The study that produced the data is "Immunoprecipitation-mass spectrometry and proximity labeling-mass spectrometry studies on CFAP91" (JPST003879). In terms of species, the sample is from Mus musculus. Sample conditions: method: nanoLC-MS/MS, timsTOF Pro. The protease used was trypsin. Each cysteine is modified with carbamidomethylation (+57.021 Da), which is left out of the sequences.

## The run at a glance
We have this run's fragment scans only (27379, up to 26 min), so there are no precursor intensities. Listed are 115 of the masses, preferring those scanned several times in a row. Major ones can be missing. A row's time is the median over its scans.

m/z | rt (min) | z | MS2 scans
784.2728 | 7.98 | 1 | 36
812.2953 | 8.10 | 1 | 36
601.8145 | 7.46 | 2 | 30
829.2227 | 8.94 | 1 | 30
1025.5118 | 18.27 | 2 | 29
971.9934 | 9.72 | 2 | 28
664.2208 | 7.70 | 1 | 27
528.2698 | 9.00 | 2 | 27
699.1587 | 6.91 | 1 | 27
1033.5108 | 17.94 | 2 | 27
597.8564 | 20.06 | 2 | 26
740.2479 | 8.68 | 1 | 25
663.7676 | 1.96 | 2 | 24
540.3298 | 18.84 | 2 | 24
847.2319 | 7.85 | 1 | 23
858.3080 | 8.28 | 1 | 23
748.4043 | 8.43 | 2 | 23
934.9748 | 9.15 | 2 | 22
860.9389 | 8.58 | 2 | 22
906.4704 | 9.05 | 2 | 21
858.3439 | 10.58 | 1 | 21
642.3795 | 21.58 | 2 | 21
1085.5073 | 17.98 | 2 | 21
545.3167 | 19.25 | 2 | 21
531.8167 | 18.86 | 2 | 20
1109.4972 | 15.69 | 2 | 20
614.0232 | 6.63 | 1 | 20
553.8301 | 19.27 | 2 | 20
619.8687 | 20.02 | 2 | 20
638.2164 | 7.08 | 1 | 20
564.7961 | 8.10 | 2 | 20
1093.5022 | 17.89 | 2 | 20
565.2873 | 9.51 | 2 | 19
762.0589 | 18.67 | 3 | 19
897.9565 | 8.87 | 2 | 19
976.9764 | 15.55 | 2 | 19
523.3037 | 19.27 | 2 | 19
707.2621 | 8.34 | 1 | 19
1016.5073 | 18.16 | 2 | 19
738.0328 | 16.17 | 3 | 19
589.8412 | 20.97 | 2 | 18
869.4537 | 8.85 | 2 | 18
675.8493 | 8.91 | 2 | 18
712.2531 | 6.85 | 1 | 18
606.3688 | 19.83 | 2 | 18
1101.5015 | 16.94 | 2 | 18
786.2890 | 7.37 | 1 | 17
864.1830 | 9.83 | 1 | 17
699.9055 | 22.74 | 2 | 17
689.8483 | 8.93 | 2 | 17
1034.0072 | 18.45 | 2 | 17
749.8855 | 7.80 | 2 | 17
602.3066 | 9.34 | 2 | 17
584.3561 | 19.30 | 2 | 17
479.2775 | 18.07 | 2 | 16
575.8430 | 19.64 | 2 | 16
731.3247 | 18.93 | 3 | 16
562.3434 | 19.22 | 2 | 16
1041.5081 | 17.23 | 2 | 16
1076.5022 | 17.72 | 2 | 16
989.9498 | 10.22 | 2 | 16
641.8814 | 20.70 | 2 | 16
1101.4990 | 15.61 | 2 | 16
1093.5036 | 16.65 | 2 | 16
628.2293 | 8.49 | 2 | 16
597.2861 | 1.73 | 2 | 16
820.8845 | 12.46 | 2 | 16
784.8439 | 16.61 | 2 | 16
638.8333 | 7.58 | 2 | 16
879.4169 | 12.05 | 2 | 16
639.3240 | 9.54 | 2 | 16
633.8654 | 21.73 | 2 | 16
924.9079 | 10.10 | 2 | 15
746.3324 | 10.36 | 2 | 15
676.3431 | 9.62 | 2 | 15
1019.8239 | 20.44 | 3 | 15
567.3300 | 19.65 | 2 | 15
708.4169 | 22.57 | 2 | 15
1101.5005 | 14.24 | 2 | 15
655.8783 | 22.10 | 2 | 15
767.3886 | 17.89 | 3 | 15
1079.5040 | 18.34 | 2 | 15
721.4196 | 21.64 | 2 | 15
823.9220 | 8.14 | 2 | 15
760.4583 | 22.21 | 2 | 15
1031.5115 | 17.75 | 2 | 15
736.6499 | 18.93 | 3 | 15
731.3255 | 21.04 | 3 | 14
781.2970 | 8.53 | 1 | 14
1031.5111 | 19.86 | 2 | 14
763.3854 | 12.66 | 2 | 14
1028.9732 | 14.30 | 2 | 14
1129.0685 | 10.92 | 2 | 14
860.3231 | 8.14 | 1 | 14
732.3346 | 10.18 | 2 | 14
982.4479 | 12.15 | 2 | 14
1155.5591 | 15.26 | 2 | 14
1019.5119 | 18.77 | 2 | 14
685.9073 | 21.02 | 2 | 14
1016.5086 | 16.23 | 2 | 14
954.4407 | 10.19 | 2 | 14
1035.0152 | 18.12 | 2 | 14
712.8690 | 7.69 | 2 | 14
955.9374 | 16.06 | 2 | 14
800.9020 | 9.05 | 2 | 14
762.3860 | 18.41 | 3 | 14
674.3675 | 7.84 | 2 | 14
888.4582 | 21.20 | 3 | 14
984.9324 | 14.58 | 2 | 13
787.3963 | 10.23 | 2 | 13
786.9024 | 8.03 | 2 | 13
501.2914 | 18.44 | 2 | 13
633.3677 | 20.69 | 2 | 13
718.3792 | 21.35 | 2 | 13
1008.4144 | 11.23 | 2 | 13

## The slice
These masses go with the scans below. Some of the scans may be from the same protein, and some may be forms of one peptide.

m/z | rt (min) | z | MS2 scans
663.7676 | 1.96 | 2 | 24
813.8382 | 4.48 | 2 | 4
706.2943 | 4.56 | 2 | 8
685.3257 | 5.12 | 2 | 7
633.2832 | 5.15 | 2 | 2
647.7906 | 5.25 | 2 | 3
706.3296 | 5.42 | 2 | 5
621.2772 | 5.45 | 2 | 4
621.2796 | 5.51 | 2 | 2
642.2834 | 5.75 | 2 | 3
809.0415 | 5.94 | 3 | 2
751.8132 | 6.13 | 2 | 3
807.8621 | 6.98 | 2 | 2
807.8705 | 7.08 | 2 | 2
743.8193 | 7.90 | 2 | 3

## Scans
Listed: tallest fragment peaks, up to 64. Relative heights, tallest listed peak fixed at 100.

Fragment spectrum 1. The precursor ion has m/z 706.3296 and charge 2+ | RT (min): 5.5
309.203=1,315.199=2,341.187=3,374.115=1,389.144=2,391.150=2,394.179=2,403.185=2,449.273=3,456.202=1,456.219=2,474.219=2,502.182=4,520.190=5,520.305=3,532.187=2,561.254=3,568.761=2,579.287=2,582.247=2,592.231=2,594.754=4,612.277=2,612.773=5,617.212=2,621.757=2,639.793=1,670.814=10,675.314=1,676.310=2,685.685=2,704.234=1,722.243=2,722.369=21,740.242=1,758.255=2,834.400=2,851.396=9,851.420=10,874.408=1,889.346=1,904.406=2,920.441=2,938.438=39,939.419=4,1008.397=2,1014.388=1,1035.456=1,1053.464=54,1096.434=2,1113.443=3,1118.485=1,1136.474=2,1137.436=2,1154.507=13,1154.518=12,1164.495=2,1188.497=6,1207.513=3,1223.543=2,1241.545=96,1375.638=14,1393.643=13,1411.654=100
Candidate peptides:
- AVSTDSESDASSKK: 0.99
Peak assignments:
b4-H2O+	341.187
int. VSTD	403.185
y4+	449.273
b5-H2O+	456.202
b5+	474.219
y5+	520.305
b6+	561.254
y11-H2O++	568.761
y12-H2O++	612.277
y12-NH3++	612.773
y13++	670.814
y7+	722.369
y8-NH3+	834.400
y8+	851.420
y9-H2O+	920.441
y9+	938.438
y10-H2O+	1035.456
y10+	1053.464
b12+	1137.436
y11+	1154.518
y12-H2O+	1223.543
y12+	1241.545
p+	1411.654

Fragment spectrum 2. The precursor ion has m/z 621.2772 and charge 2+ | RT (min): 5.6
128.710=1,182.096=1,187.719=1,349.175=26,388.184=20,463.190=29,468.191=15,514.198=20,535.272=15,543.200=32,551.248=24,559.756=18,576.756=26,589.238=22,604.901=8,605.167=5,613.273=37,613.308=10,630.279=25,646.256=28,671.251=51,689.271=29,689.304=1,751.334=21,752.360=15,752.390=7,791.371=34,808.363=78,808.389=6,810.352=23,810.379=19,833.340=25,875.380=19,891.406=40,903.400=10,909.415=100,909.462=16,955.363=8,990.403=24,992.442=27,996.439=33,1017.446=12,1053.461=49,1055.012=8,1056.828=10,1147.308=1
Candidate peptides:
- STGSTGSESVDSK: 0.99
Peak assignments:
y3+	349.175
y5+	535.272
b8-H2O+	689.271
y7+	751.334
y8+	808.363
b10-H2O+	875.380
y9-H2O+	891.406
y9+	909.415
b11-H2O+	990.403
y10+	996.439
y11+	1053.461

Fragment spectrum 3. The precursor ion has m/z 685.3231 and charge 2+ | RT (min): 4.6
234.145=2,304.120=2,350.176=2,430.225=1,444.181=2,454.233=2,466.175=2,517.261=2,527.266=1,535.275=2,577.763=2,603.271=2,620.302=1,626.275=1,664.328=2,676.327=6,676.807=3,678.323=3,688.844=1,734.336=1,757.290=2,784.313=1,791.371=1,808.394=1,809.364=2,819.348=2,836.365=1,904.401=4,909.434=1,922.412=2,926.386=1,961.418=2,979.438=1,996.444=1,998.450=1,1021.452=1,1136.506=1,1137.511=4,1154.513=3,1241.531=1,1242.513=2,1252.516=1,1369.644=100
Relative to scan 2, the neutral mass is about 128.09 Da heavier. Shared peaks include that scan's y5+, y9+ and y10+.
Candidate peptides:
- KSTGSTGSESVDSK: 0.99
Peak assignments:
y2+	234.145
y4-H2O+	430.225
y5-H2O+	517.261
y5+	535.275
y12++	577.763
b13-H2O++	603.271
y6+	664.328
p-H2O++	676.327
p-NH3++	676.807
b10-H2O+	904.401
y9+	909.434
b10+	922.412
y10-NH3+	979.438
y10+	996.444
b12+	1136.506
y12-NH3+	1137.511
y12+	1154.513
y13+	1241.531
p+	1369.644

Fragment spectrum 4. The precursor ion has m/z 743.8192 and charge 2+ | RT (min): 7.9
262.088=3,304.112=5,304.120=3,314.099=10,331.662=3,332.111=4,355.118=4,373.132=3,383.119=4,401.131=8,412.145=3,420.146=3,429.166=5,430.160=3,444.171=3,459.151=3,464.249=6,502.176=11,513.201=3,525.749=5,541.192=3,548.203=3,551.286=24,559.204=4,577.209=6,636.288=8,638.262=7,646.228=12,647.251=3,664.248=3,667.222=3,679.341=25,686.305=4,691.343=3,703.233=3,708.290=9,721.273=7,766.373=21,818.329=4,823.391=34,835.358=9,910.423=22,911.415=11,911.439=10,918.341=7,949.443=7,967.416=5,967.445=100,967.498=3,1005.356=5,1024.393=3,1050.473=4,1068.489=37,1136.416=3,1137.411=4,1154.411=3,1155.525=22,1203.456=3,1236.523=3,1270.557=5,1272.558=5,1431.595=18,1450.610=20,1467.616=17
Candidate peptides:
- DTDSTGSGSGASMVSK: 0.99
Peak assignments:
a3+	304.112
b3-H2O+	314.099
b3+	332.111
b4-H2O+	401.131
y4+	464.249
b5-H2O+	502.176
y12-H2O++	525.749
y5+	551.286
b6-H2O+	559.204
b6+	577.209
b7-H2O+	646.228
b7+	664.248
y7+	679.341
y15++	686.305
b8+	721.273
y8+	766.373
y9+	823.391
y10+	910.423
b11-H2O+	918.341
y11-H2O+	949.443
y11+	967.445
b12-H2O+	1005.356
y12-H2O+	1050.473
y12+	1068.489
b13-H2O+	1136.416
b13-H2O+ isotope	1137.411
b13+	1154.411
y13+	1155.525
y14+	1270.557

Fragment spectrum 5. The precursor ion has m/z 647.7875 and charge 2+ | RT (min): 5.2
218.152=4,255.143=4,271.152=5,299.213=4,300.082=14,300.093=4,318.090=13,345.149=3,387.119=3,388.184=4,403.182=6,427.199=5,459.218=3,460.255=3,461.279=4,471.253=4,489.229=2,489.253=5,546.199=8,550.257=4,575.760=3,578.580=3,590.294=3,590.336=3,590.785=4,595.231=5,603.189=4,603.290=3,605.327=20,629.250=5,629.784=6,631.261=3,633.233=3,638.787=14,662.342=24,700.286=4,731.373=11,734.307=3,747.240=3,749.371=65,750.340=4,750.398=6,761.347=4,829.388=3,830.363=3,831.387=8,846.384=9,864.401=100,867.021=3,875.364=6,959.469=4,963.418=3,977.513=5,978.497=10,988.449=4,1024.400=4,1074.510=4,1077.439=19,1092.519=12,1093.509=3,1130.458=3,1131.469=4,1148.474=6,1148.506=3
Candidate peptides:
- DSDIDSGGSKDAK: 0.99
Peak assignments:
y2+	218.152
b3-H2O+	300.082
b3+	318.090
int. GSKD	388.184
y4+	461.279
y10++	489.253
b5+	546.199
y6+	605.327
b6+	633.233
p-H2O++	638.787
y7+	662.342
y8-H2O+	731.373
y8+	749.371
y9-H2O+	846.384
y9+	864.401
y10-H2O+	959.469
y11-H2O+	1074.510
b11+	1077.439
y11+	1092.519
b12-H2O+	1130.458
b12-H2O+ isotope	1131.469
b12+	1148.474

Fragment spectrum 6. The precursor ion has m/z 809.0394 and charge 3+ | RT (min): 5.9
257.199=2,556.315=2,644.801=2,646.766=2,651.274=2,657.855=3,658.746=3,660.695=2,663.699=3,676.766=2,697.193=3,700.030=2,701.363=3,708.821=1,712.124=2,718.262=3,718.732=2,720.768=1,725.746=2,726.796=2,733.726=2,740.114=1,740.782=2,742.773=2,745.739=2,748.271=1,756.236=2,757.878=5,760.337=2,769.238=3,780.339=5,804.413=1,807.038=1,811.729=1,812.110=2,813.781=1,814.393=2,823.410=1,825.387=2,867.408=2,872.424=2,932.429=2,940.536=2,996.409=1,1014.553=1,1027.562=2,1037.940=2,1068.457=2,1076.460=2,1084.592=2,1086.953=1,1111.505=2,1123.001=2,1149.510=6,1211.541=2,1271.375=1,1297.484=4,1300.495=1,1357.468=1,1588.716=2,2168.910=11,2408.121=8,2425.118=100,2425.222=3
Candidate peptides:
- KKPIKDTESTDADSESEGDSTGK: 0.90
Peak assignments:
b2+	257.199
b12++	657.855
y8+	780.339
b15-H2O++	814.393
b15++	823.410
b8+	940.536
y10+	996.409
b9+	1027.562
y21-NH3++	1076.460
b21++	1111.505
y13+	1297.484
y21+	2168.910
p+	2425.118

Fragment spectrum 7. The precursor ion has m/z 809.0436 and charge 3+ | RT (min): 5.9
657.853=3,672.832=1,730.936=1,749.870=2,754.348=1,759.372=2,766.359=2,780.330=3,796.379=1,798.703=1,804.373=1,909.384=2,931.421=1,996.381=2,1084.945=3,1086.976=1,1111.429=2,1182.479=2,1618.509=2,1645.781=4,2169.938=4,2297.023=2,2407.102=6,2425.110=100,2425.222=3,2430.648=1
Candidate peptides:
- KKPIKDTESTDADSESEGDSTGK: 0.90
Peak assignments:
b12++	657.853
b14-H2O++	749.870
y8+	780.330
y9+	909.384
b17++	931.421
y11+	1111.429
y12+	1182.479
b15+	1645.781
y22+	2297.023
p+	2425.110

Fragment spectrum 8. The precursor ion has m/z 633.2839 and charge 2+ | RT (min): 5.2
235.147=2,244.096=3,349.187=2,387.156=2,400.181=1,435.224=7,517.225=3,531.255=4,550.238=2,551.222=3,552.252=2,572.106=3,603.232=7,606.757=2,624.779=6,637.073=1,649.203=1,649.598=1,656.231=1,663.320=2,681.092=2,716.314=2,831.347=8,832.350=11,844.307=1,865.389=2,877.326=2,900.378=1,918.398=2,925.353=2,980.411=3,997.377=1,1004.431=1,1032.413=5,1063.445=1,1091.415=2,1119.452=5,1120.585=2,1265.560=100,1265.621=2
Candidate peptides:
- ERDSDIDSGGSK: 0.99
Peak assignments:
y5+	435.224
y6+	550.238
b11-H2O++	551.222
b5+	603.232
p-NH3++	624.779
y7+	663.320
b6+	716.314
b7+	831.347
y9+	865.389
b8-H2O+	900.378
b8+	918.398
y10+	980.411
b10+	1032.413
b11+	1119.452
p+	1265.560

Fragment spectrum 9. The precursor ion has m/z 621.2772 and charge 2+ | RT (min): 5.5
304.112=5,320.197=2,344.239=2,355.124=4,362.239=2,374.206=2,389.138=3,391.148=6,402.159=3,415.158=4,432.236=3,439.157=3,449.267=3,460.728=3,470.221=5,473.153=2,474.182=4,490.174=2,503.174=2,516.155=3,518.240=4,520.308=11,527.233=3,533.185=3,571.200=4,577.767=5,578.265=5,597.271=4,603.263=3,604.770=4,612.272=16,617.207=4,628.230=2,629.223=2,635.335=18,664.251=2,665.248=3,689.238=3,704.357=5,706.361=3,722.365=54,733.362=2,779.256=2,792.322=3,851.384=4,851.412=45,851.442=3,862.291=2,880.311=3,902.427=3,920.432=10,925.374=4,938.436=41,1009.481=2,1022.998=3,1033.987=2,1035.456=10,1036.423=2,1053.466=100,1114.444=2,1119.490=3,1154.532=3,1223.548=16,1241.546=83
Against scan 1, this peptide measures about 170.10 Da lighter. The peaks in common include scan 1's y4+, y5+, y7+, y8+, y9+, y10+ and y11+. Moved by the same mass: that scan's b5+ to 304.112 (b3+ here), b6+ to 391.148 (b4+ here).
Candidate peptides:
- STDSESDASSKK: 0.99
Peak assignments:
b3+	304.112
y3+	362.239
b4+	391.148
y4+	449.267
y10-H2O++	518.240
y5+	520.308
y10++	527.233
y11++	577.767
y11++ isotope	578.265
p-H2O++	612.272
y6+	635.335
y7-H2O+	704.357
y7+	722.365
y8+	851.412
b9-H2O+	862.291
b9+	880.311
y9-H2O+	920.432
y9+	938.436
y10-H2O+	1035.456
y10-NH3+	1036.423
y10+	1053.466
y11+	1154.532
p+	1241.546

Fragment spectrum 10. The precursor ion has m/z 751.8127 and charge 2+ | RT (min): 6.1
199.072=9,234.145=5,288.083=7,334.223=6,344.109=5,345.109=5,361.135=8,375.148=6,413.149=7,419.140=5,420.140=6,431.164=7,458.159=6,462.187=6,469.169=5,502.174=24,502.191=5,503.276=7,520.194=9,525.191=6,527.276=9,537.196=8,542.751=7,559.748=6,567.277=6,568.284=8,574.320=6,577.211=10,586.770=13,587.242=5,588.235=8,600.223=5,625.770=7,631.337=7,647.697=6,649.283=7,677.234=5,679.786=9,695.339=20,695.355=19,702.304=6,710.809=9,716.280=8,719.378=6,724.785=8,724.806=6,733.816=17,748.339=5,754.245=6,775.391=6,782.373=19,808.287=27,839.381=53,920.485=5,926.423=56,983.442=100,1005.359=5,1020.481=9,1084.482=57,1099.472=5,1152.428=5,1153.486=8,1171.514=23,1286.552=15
Relative to scan 4, the neutral mass is about 15.99 Da heavier. Recurring here: that scan's b6+. Moved by the same mass: that scan's y5+ to 567.277, y7+ to 695.339, y8+ to 782.373, y9+ to 839.381, y10+ to 926.423.
Candidate peptides:
- DTDSTGSGSGASM(ox)VSK: 0.99
Peak assignments:
b2-H2O+	199.072
y2+	234.145
int. DSTG	361.135
b4+	419.140
b5-H2O+	502.174
b5+	520.194
y12++	542.751
y5+	567.277
y6-CH4SO+	574.320
b6+	577.211
y7-CH4SO+	631.337
y7+	695.339
y9-CH4SO+	775.391
y8+	782.373
b9+	808.287
y9+	839.381
y10+	926.423
y11+	983.442
b12-H2O+	1005.359
y12+	1084.482
b13-H2O+	1152.428
y13+	1171.514
y14+	1286.552

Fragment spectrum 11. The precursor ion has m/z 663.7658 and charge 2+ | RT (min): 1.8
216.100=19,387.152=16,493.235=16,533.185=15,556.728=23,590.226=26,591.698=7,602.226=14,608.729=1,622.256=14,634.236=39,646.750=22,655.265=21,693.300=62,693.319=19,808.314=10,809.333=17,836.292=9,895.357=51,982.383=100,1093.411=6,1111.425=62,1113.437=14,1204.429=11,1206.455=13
Candidate peptides:
- NTESSDAESGDSK: 0.99
Peak assignments:
b2+	216.100
y5+	493.235
y6+	622.256
b6+	634.236
p-NH3++	655.265
y7+	693.300
y8+	808.314
y9+	895.357
y10+	982.383
b11+	1093.411
y11+	1111.425

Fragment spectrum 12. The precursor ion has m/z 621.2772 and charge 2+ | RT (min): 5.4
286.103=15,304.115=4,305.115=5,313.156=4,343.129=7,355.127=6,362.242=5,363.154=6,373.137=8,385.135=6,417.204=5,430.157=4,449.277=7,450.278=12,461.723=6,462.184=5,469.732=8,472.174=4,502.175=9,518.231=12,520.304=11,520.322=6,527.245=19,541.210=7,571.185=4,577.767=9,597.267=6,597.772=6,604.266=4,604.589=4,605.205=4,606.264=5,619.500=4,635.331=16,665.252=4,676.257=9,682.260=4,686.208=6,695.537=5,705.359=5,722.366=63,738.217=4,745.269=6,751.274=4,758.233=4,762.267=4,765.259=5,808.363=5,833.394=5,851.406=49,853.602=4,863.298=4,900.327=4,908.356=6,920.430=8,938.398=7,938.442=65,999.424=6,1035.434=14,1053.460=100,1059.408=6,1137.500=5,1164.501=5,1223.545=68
Same precursor as scan 9 and at about the same time. Recurring here: that scan's y5+, y6+, y7+, y8+, y9+, y10+, y10++ and y11++.
Candidate peptides:
- STDSESDASSKK: 0.99
Peak assignments:
b3-H2O+	286.103
b3+	304.115
y3+	362.242
b4-H2O+	373.137
y8-H2O++	417.204
y4+	449.277
y9++	469.732
b5-H2O+	502.175
y10-H2O++	518.231
y5+	520.304
y10++	527.245
y11++	577.767
y6+	635.331
y7+	722.366
y8-H2O+	833.394
y8+	851.406
y9-H2O+	920.430
y9+	938.442
y10+	1053.460
y11-NH3+	1137.500

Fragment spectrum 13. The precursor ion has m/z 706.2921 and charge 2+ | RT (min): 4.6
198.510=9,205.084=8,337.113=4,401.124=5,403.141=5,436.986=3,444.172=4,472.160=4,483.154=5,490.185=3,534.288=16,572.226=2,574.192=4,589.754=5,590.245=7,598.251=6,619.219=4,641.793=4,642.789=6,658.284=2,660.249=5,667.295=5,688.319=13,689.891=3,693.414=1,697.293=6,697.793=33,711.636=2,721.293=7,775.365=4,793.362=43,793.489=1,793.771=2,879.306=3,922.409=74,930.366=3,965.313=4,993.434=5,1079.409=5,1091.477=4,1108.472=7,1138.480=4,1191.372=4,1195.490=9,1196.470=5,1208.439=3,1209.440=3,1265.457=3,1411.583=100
Candidate peptides:
- ESSDAESGDSKDGK: 0.99
Peak assignments:
b4-H2O+	401.124
int. SDAE	403.141
b5-H2O+	472.160
b5+	490.185
y5+	534.288
y12-NH3++	589.754
y12++	598.251
b6+	619.219
y7-H2O+	688.319
p-H2O++	697.293
p-NH3++	697.793
y8-H2O+	775.365
y8+	793.362
y9+	922.409
b10+	965.313
y10+	993.434
y11+	1108.472
y12+	1195.490
b12+	1208.439
b12+ isotope	1209.440
b13+	1265.457

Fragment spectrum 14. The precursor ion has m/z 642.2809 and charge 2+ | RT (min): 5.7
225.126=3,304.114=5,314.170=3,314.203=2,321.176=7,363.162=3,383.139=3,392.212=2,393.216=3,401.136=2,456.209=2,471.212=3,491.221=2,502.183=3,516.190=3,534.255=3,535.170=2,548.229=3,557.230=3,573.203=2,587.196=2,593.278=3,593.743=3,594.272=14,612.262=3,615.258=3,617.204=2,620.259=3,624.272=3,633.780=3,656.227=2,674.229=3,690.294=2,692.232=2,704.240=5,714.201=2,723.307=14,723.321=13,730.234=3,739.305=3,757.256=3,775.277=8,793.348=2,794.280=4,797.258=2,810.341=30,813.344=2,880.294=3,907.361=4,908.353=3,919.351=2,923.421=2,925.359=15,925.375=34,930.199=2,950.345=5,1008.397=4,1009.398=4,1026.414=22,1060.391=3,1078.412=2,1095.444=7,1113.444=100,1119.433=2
Against scan 1, this peptide measures about 128.10 Da lighter. Shifted by that mass: scan 1's y4+ to 321.176 (y3+ here), y5+ to 392.212 (y4+ here), y7+ to 594.272 (y6+ here), y8+ to 723.321 (y7+ here), y9+ to 810.341 (y8+ here).
Candidate peptides:
- AVSTDSESDASSK: 0.99
Peak assignments:
int. STD	304.114
y3+	321.176
y4+	392.212
b5-H2O+	456.209
y11-H2O++	548.229
y11++	557.230
y6+	594.272
p-NH3++	633.780
b7+	690.294
y7+	723.321
y8+	810.341
y9-H2O+	907.361
y9-NH3+	908.353
y9+	925.375
y10-H2O+	1008.397
y10-NH3+	1009.398
y10+	1026.414
y11-H2O+	1095.444
y11+	1113.444
b12-H2O+	1119.433

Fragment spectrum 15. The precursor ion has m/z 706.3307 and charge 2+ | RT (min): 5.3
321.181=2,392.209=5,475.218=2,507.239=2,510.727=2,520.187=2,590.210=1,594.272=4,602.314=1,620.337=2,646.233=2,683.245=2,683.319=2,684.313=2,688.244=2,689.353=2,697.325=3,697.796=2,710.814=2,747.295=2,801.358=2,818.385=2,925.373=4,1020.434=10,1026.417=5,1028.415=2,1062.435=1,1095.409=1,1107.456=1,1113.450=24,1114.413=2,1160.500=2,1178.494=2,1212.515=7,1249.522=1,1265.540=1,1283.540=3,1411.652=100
Compared with scan 14, this peptide measures about 128.10 Da heavier. Shared peaks include that scan's y3+, y4+, y6+, y9+, y10+ and y11+. Shifted by that mass: scan 14's b7+ to 818.385 (b8+ here).
Candidate peptides:
- KAVSTDSESDASSK: 0.99
Peak assignments:
y3+	321.181
y4+	392.209
y5+	507.239
b10++	510.727
y6+	594.272
b6+	602.314
b7+	689.353
p-H2O++	697.325
b8-NH3+	801.358
b8+	818.385
y9+	925.373
b10+	1020.434
y10+	1026.417
y11+	1113.450
b12-H2O+	1160.500
b12+	1178.494
y12+	1212.515
b13+	1265.540
y13+	1283.540
p+	1411.652

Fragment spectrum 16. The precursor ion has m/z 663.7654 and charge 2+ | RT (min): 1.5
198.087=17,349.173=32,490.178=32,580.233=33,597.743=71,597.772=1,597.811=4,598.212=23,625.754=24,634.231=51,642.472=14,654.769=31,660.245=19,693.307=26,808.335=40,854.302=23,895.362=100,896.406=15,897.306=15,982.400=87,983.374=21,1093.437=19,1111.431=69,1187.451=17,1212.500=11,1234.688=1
The same precursor as scan 11 and at about the same time. Recurring here: scan 11's b6+, y7+, y9+, y10+ and y11+.
Candidate peptides:
- NTESSDAESGDSK: 0.99
Peak assignments:
b2-H2O+	198.087
y3+	349.173
y12-H2O++	597.743
b6+	634.231
p-H2O++	654.769
y7+	693.307
y8+	808.335
y9+	895.362
y10+	982.400
y11-H2O+	1093.437
y11+	1111.431
y12+	1212.500

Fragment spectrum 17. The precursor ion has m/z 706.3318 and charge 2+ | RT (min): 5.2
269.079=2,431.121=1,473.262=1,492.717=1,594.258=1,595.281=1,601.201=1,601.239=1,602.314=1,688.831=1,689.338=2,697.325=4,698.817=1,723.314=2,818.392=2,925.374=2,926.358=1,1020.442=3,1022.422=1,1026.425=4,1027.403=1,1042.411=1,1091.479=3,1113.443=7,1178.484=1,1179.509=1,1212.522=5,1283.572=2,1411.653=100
Same precursor as scan 15 and at about the same time. Shared peaks include that scan's b6+, b7+, b8+, b10+, y9+, y10+, y11+ and y12+.
Candidate peptides:
- KAVSTDSESDASSK: 0.99
Peak assignments:
b6+	602.314
b7+	689.338
p-H2O++	697.325
y7+	723.314
b8+	818.392
y9+	925.374
b10+	1020.442
y10+	1026.425
b11+	1091.479
y11+	1113.443
y12+	1212.522
y13+	1283.572
p+	1411.653

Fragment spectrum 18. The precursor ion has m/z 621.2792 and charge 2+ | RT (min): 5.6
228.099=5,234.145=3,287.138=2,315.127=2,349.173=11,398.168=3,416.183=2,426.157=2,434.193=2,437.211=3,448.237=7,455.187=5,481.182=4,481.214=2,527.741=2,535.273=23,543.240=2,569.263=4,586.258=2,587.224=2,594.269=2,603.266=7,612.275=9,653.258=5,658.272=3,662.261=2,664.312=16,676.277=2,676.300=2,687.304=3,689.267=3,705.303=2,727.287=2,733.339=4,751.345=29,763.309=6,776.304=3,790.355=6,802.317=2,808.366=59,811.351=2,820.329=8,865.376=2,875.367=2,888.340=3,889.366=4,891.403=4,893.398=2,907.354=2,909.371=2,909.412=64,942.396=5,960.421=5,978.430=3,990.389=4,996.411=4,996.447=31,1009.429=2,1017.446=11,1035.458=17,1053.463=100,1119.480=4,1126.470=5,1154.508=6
The same precursor as scan 2 and at about the same time. Shared peaks include scan 2's y3+, y5+, y7+, y8+, y9+, y10+ and y11+.
Candidate peptides:
- STGSTGSESVDSK: 0.99
Peak assignments:
b3-H2O+	228.099
y2+	234.145
b4-H2O+	315.127
y3+	349.173
b5-H2O+	416.183
b5+	434.193
y4+	448.237
y5+	535.273
p-H2O++	612.275
y6+	664.312
b8-H2O+	689.267
y7-H2O+	733.339
y7+	751.345
b9-H2O+	776.304
y8-H2O+	790.355
y8+	808.366
b10-H2O+	875.367
y9-H2O+	891.403
b10+	893.398
y9+	909.412
y10-H2O+	978.430
b11-H2O+	990.389
y10+	996.447
y11-H2O+	1035.458
y11+	1053.463
y12+	1154.508

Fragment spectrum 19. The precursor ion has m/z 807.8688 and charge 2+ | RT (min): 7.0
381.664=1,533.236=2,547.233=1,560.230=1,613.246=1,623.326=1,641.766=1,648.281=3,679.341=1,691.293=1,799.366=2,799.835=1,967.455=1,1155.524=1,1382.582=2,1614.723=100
Compared with scan 4, this peptide measures about 128.10 Da heavier. Shared peaks include that scan's y7+, y11+ and y13+.
Candidate peptides:
- KDTDSTGSGSGASMVSK: 0.90
Peak assignments:
b5+	547.233
b14++	641.766
b6+	648.281
y7+	679.341
b15++	691.293
y11+	967.455
y13+	1155.524
p+	1614.723

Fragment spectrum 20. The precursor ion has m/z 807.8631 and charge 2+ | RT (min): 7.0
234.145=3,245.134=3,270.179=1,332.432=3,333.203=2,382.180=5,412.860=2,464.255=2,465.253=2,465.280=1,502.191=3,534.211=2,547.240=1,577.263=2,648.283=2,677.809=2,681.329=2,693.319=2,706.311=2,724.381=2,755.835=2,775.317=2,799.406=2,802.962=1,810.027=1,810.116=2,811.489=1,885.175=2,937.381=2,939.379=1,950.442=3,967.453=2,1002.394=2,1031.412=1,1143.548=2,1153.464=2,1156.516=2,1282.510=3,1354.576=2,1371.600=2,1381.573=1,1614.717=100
The same precursor as scan 19 and at about the same time. Shared peaks include scan 19's b5+, b6+ and y11+.
Candidate peptides:
- KDTDSTGSGSGASMVSK: 0.90
Peak assignments:
y2+	234.145
y4+	464.255
b5+	547.240
b6+	648.283
b8-NH3+	775.317
y11-NH3+	950.442
y11+	967.453
b14+	1282.510
y15-NH3+	1354.576
y15+	1371.600
b15+	1381.573
p+	1614.717

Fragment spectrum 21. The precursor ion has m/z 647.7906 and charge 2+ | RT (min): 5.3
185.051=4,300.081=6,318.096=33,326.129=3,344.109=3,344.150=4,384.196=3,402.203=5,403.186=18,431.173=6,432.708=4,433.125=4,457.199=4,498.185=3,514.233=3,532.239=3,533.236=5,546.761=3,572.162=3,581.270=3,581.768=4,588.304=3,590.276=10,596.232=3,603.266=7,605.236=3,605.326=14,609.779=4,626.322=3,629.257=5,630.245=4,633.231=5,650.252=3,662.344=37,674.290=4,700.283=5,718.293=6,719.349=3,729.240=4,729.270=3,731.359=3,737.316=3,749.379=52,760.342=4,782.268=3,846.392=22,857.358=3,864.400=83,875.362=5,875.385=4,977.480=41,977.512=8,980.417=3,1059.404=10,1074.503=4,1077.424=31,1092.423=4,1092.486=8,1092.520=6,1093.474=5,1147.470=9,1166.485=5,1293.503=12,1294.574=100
Same precursor as scan 5 and at about the same time. Shared peaks include scan 5's b3+, b6+, b11+, y6+, y7+, y8+, y9+ and y11+.
Candidate peptides:
- DSDIDSGGSKDAK: 0.99
Peak assignments:
b3-H2O+	300.081
b3+	318.096
b4+	431.173
y9++	432.708
y11++	546.761
y12-H2O++	581.270
y12-NH3++	581.768
y6-NH3+	588.304
y12++	590.276
a6+	605.236
y6+	605.326
b6+	633.231
y7+	662.344
b8-H2O+	729.270
y8-H2O+	731.359
y8+	749.379
y9-H2O+	846.392
y9+	864.400
y10+	977.480
b11-H2O+	1059.404
y11-H2O+	1074.503
b11+	1077.424
y11+	1092.520
p+	1294.574

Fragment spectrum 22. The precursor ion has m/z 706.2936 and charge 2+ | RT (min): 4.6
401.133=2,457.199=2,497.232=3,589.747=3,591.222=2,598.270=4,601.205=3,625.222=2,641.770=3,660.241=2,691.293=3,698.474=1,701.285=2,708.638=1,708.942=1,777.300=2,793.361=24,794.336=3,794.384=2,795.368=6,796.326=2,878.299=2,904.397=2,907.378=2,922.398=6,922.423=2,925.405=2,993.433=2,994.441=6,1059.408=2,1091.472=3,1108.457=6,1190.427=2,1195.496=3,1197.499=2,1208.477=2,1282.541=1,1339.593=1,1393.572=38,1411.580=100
Same precursor as scan 13 and at about the same time. Shared peaks include scan 13's y8+, y9+, y10+, y11+ and y12+.
Candidate peptides:
- ESSDAESGDSKDGK: 0.99
Peak assignments:
b4-H2O+	401.133
y10++	497.232
y12-NH3++	589.747
b6-H2O+	601.205
y13++	641.770
y8+	793.361
b9+	878.299
y9-H2O+	904.397
y9+	922.423
y10+	993.433
y11+	1108.457
b12-H2O+	1190.427
y12+	1195.496
b12+	1208.477
y13+	1282.541
p+	1411.580

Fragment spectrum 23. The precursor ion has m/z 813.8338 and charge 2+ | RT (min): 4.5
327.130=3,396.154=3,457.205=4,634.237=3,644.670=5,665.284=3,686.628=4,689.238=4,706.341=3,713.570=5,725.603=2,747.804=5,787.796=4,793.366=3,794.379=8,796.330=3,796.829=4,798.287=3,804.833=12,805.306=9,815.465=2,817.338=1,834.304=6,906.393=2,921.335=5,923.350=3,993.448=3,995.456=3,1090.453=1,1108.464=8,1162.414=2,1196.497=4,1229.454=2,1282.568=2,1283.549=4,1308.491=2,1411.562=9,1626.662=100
Compared with scan 22, this peptide measures about 215.08 Da heavier. Recurring here: that scan's y8+, y10+ and y11+.
Candidate peptides:
- NTESSDAESGDSKDGK: 0.90
Peak assignments:
b3-H2O+	327.130
b6+	634.237
y7+	706.341
y15-H2O++	747.804
y8+	793.366
p-H2O++	804.833
p-NH3++	805.306
b8+	834.304
b9+	921.335
y10+	993.448
y11-H2O+	1090.453
y11+	1108.464
b12-H2O+	1162.414
b13+	1308.491
y14+	1411.562
p+	1626.662

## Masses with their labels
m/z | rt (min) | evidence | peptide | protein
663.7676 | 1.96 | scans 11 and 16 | NTESSDAESGDSK | Cylc1
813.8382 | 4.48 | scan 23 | NTESSDAESGDSKDGK | Cylc1
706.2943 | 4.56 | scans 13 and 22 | ESSDAESGDSKDGK | Cylc1
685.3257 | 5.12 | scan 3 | KSTGSTGSESVDSK | Cylc1
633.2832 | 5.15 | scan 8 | ERDSDIDSGGSK | Cylc1
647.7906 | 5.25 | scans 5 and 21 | DSDIDSGGSKDAK | Cylc1
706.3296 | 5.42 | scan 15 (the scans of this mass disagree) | KAVSTDSESDASSK | Cylc1
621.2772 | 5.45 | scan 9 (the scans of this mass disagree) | STDSESDASSKK | Cylc1
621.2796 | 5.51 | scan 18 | STGSTGSESVDSK | Cylc1
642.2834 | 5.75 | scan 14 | AVSTDSESDASSK | Cylc1
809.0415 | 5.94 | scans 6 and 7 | KKPIKDTESTDADSESEGDSTGK | Cylc1
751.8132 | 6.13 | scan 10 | DTDSTGSGSGASM(ox)VSK | Cylc1
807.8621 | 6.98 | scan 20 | KDTDSTGSGSGASMVSK | Cylc1
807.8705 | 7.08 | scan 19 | KDTDSTGSGSGASMVSK | Cylc1
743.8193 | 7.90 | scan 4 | DTDSTGSGSGASMVSK | Cylc1

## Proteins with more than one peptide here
- Scans 1, 2, 3, 4, 5, 6, 7, 8, 9, 10, 11, 12, 13, 14, 15, 16, 17, 18, 19, 20, 21, 22 and 23: 14 peptides of Cylicin-1 (Cylc1, A0A1B0GR13). These scans cover residues 301-315, 331-346, 361-377, 389-402, 418-432 and 446-468 of its 642 residues.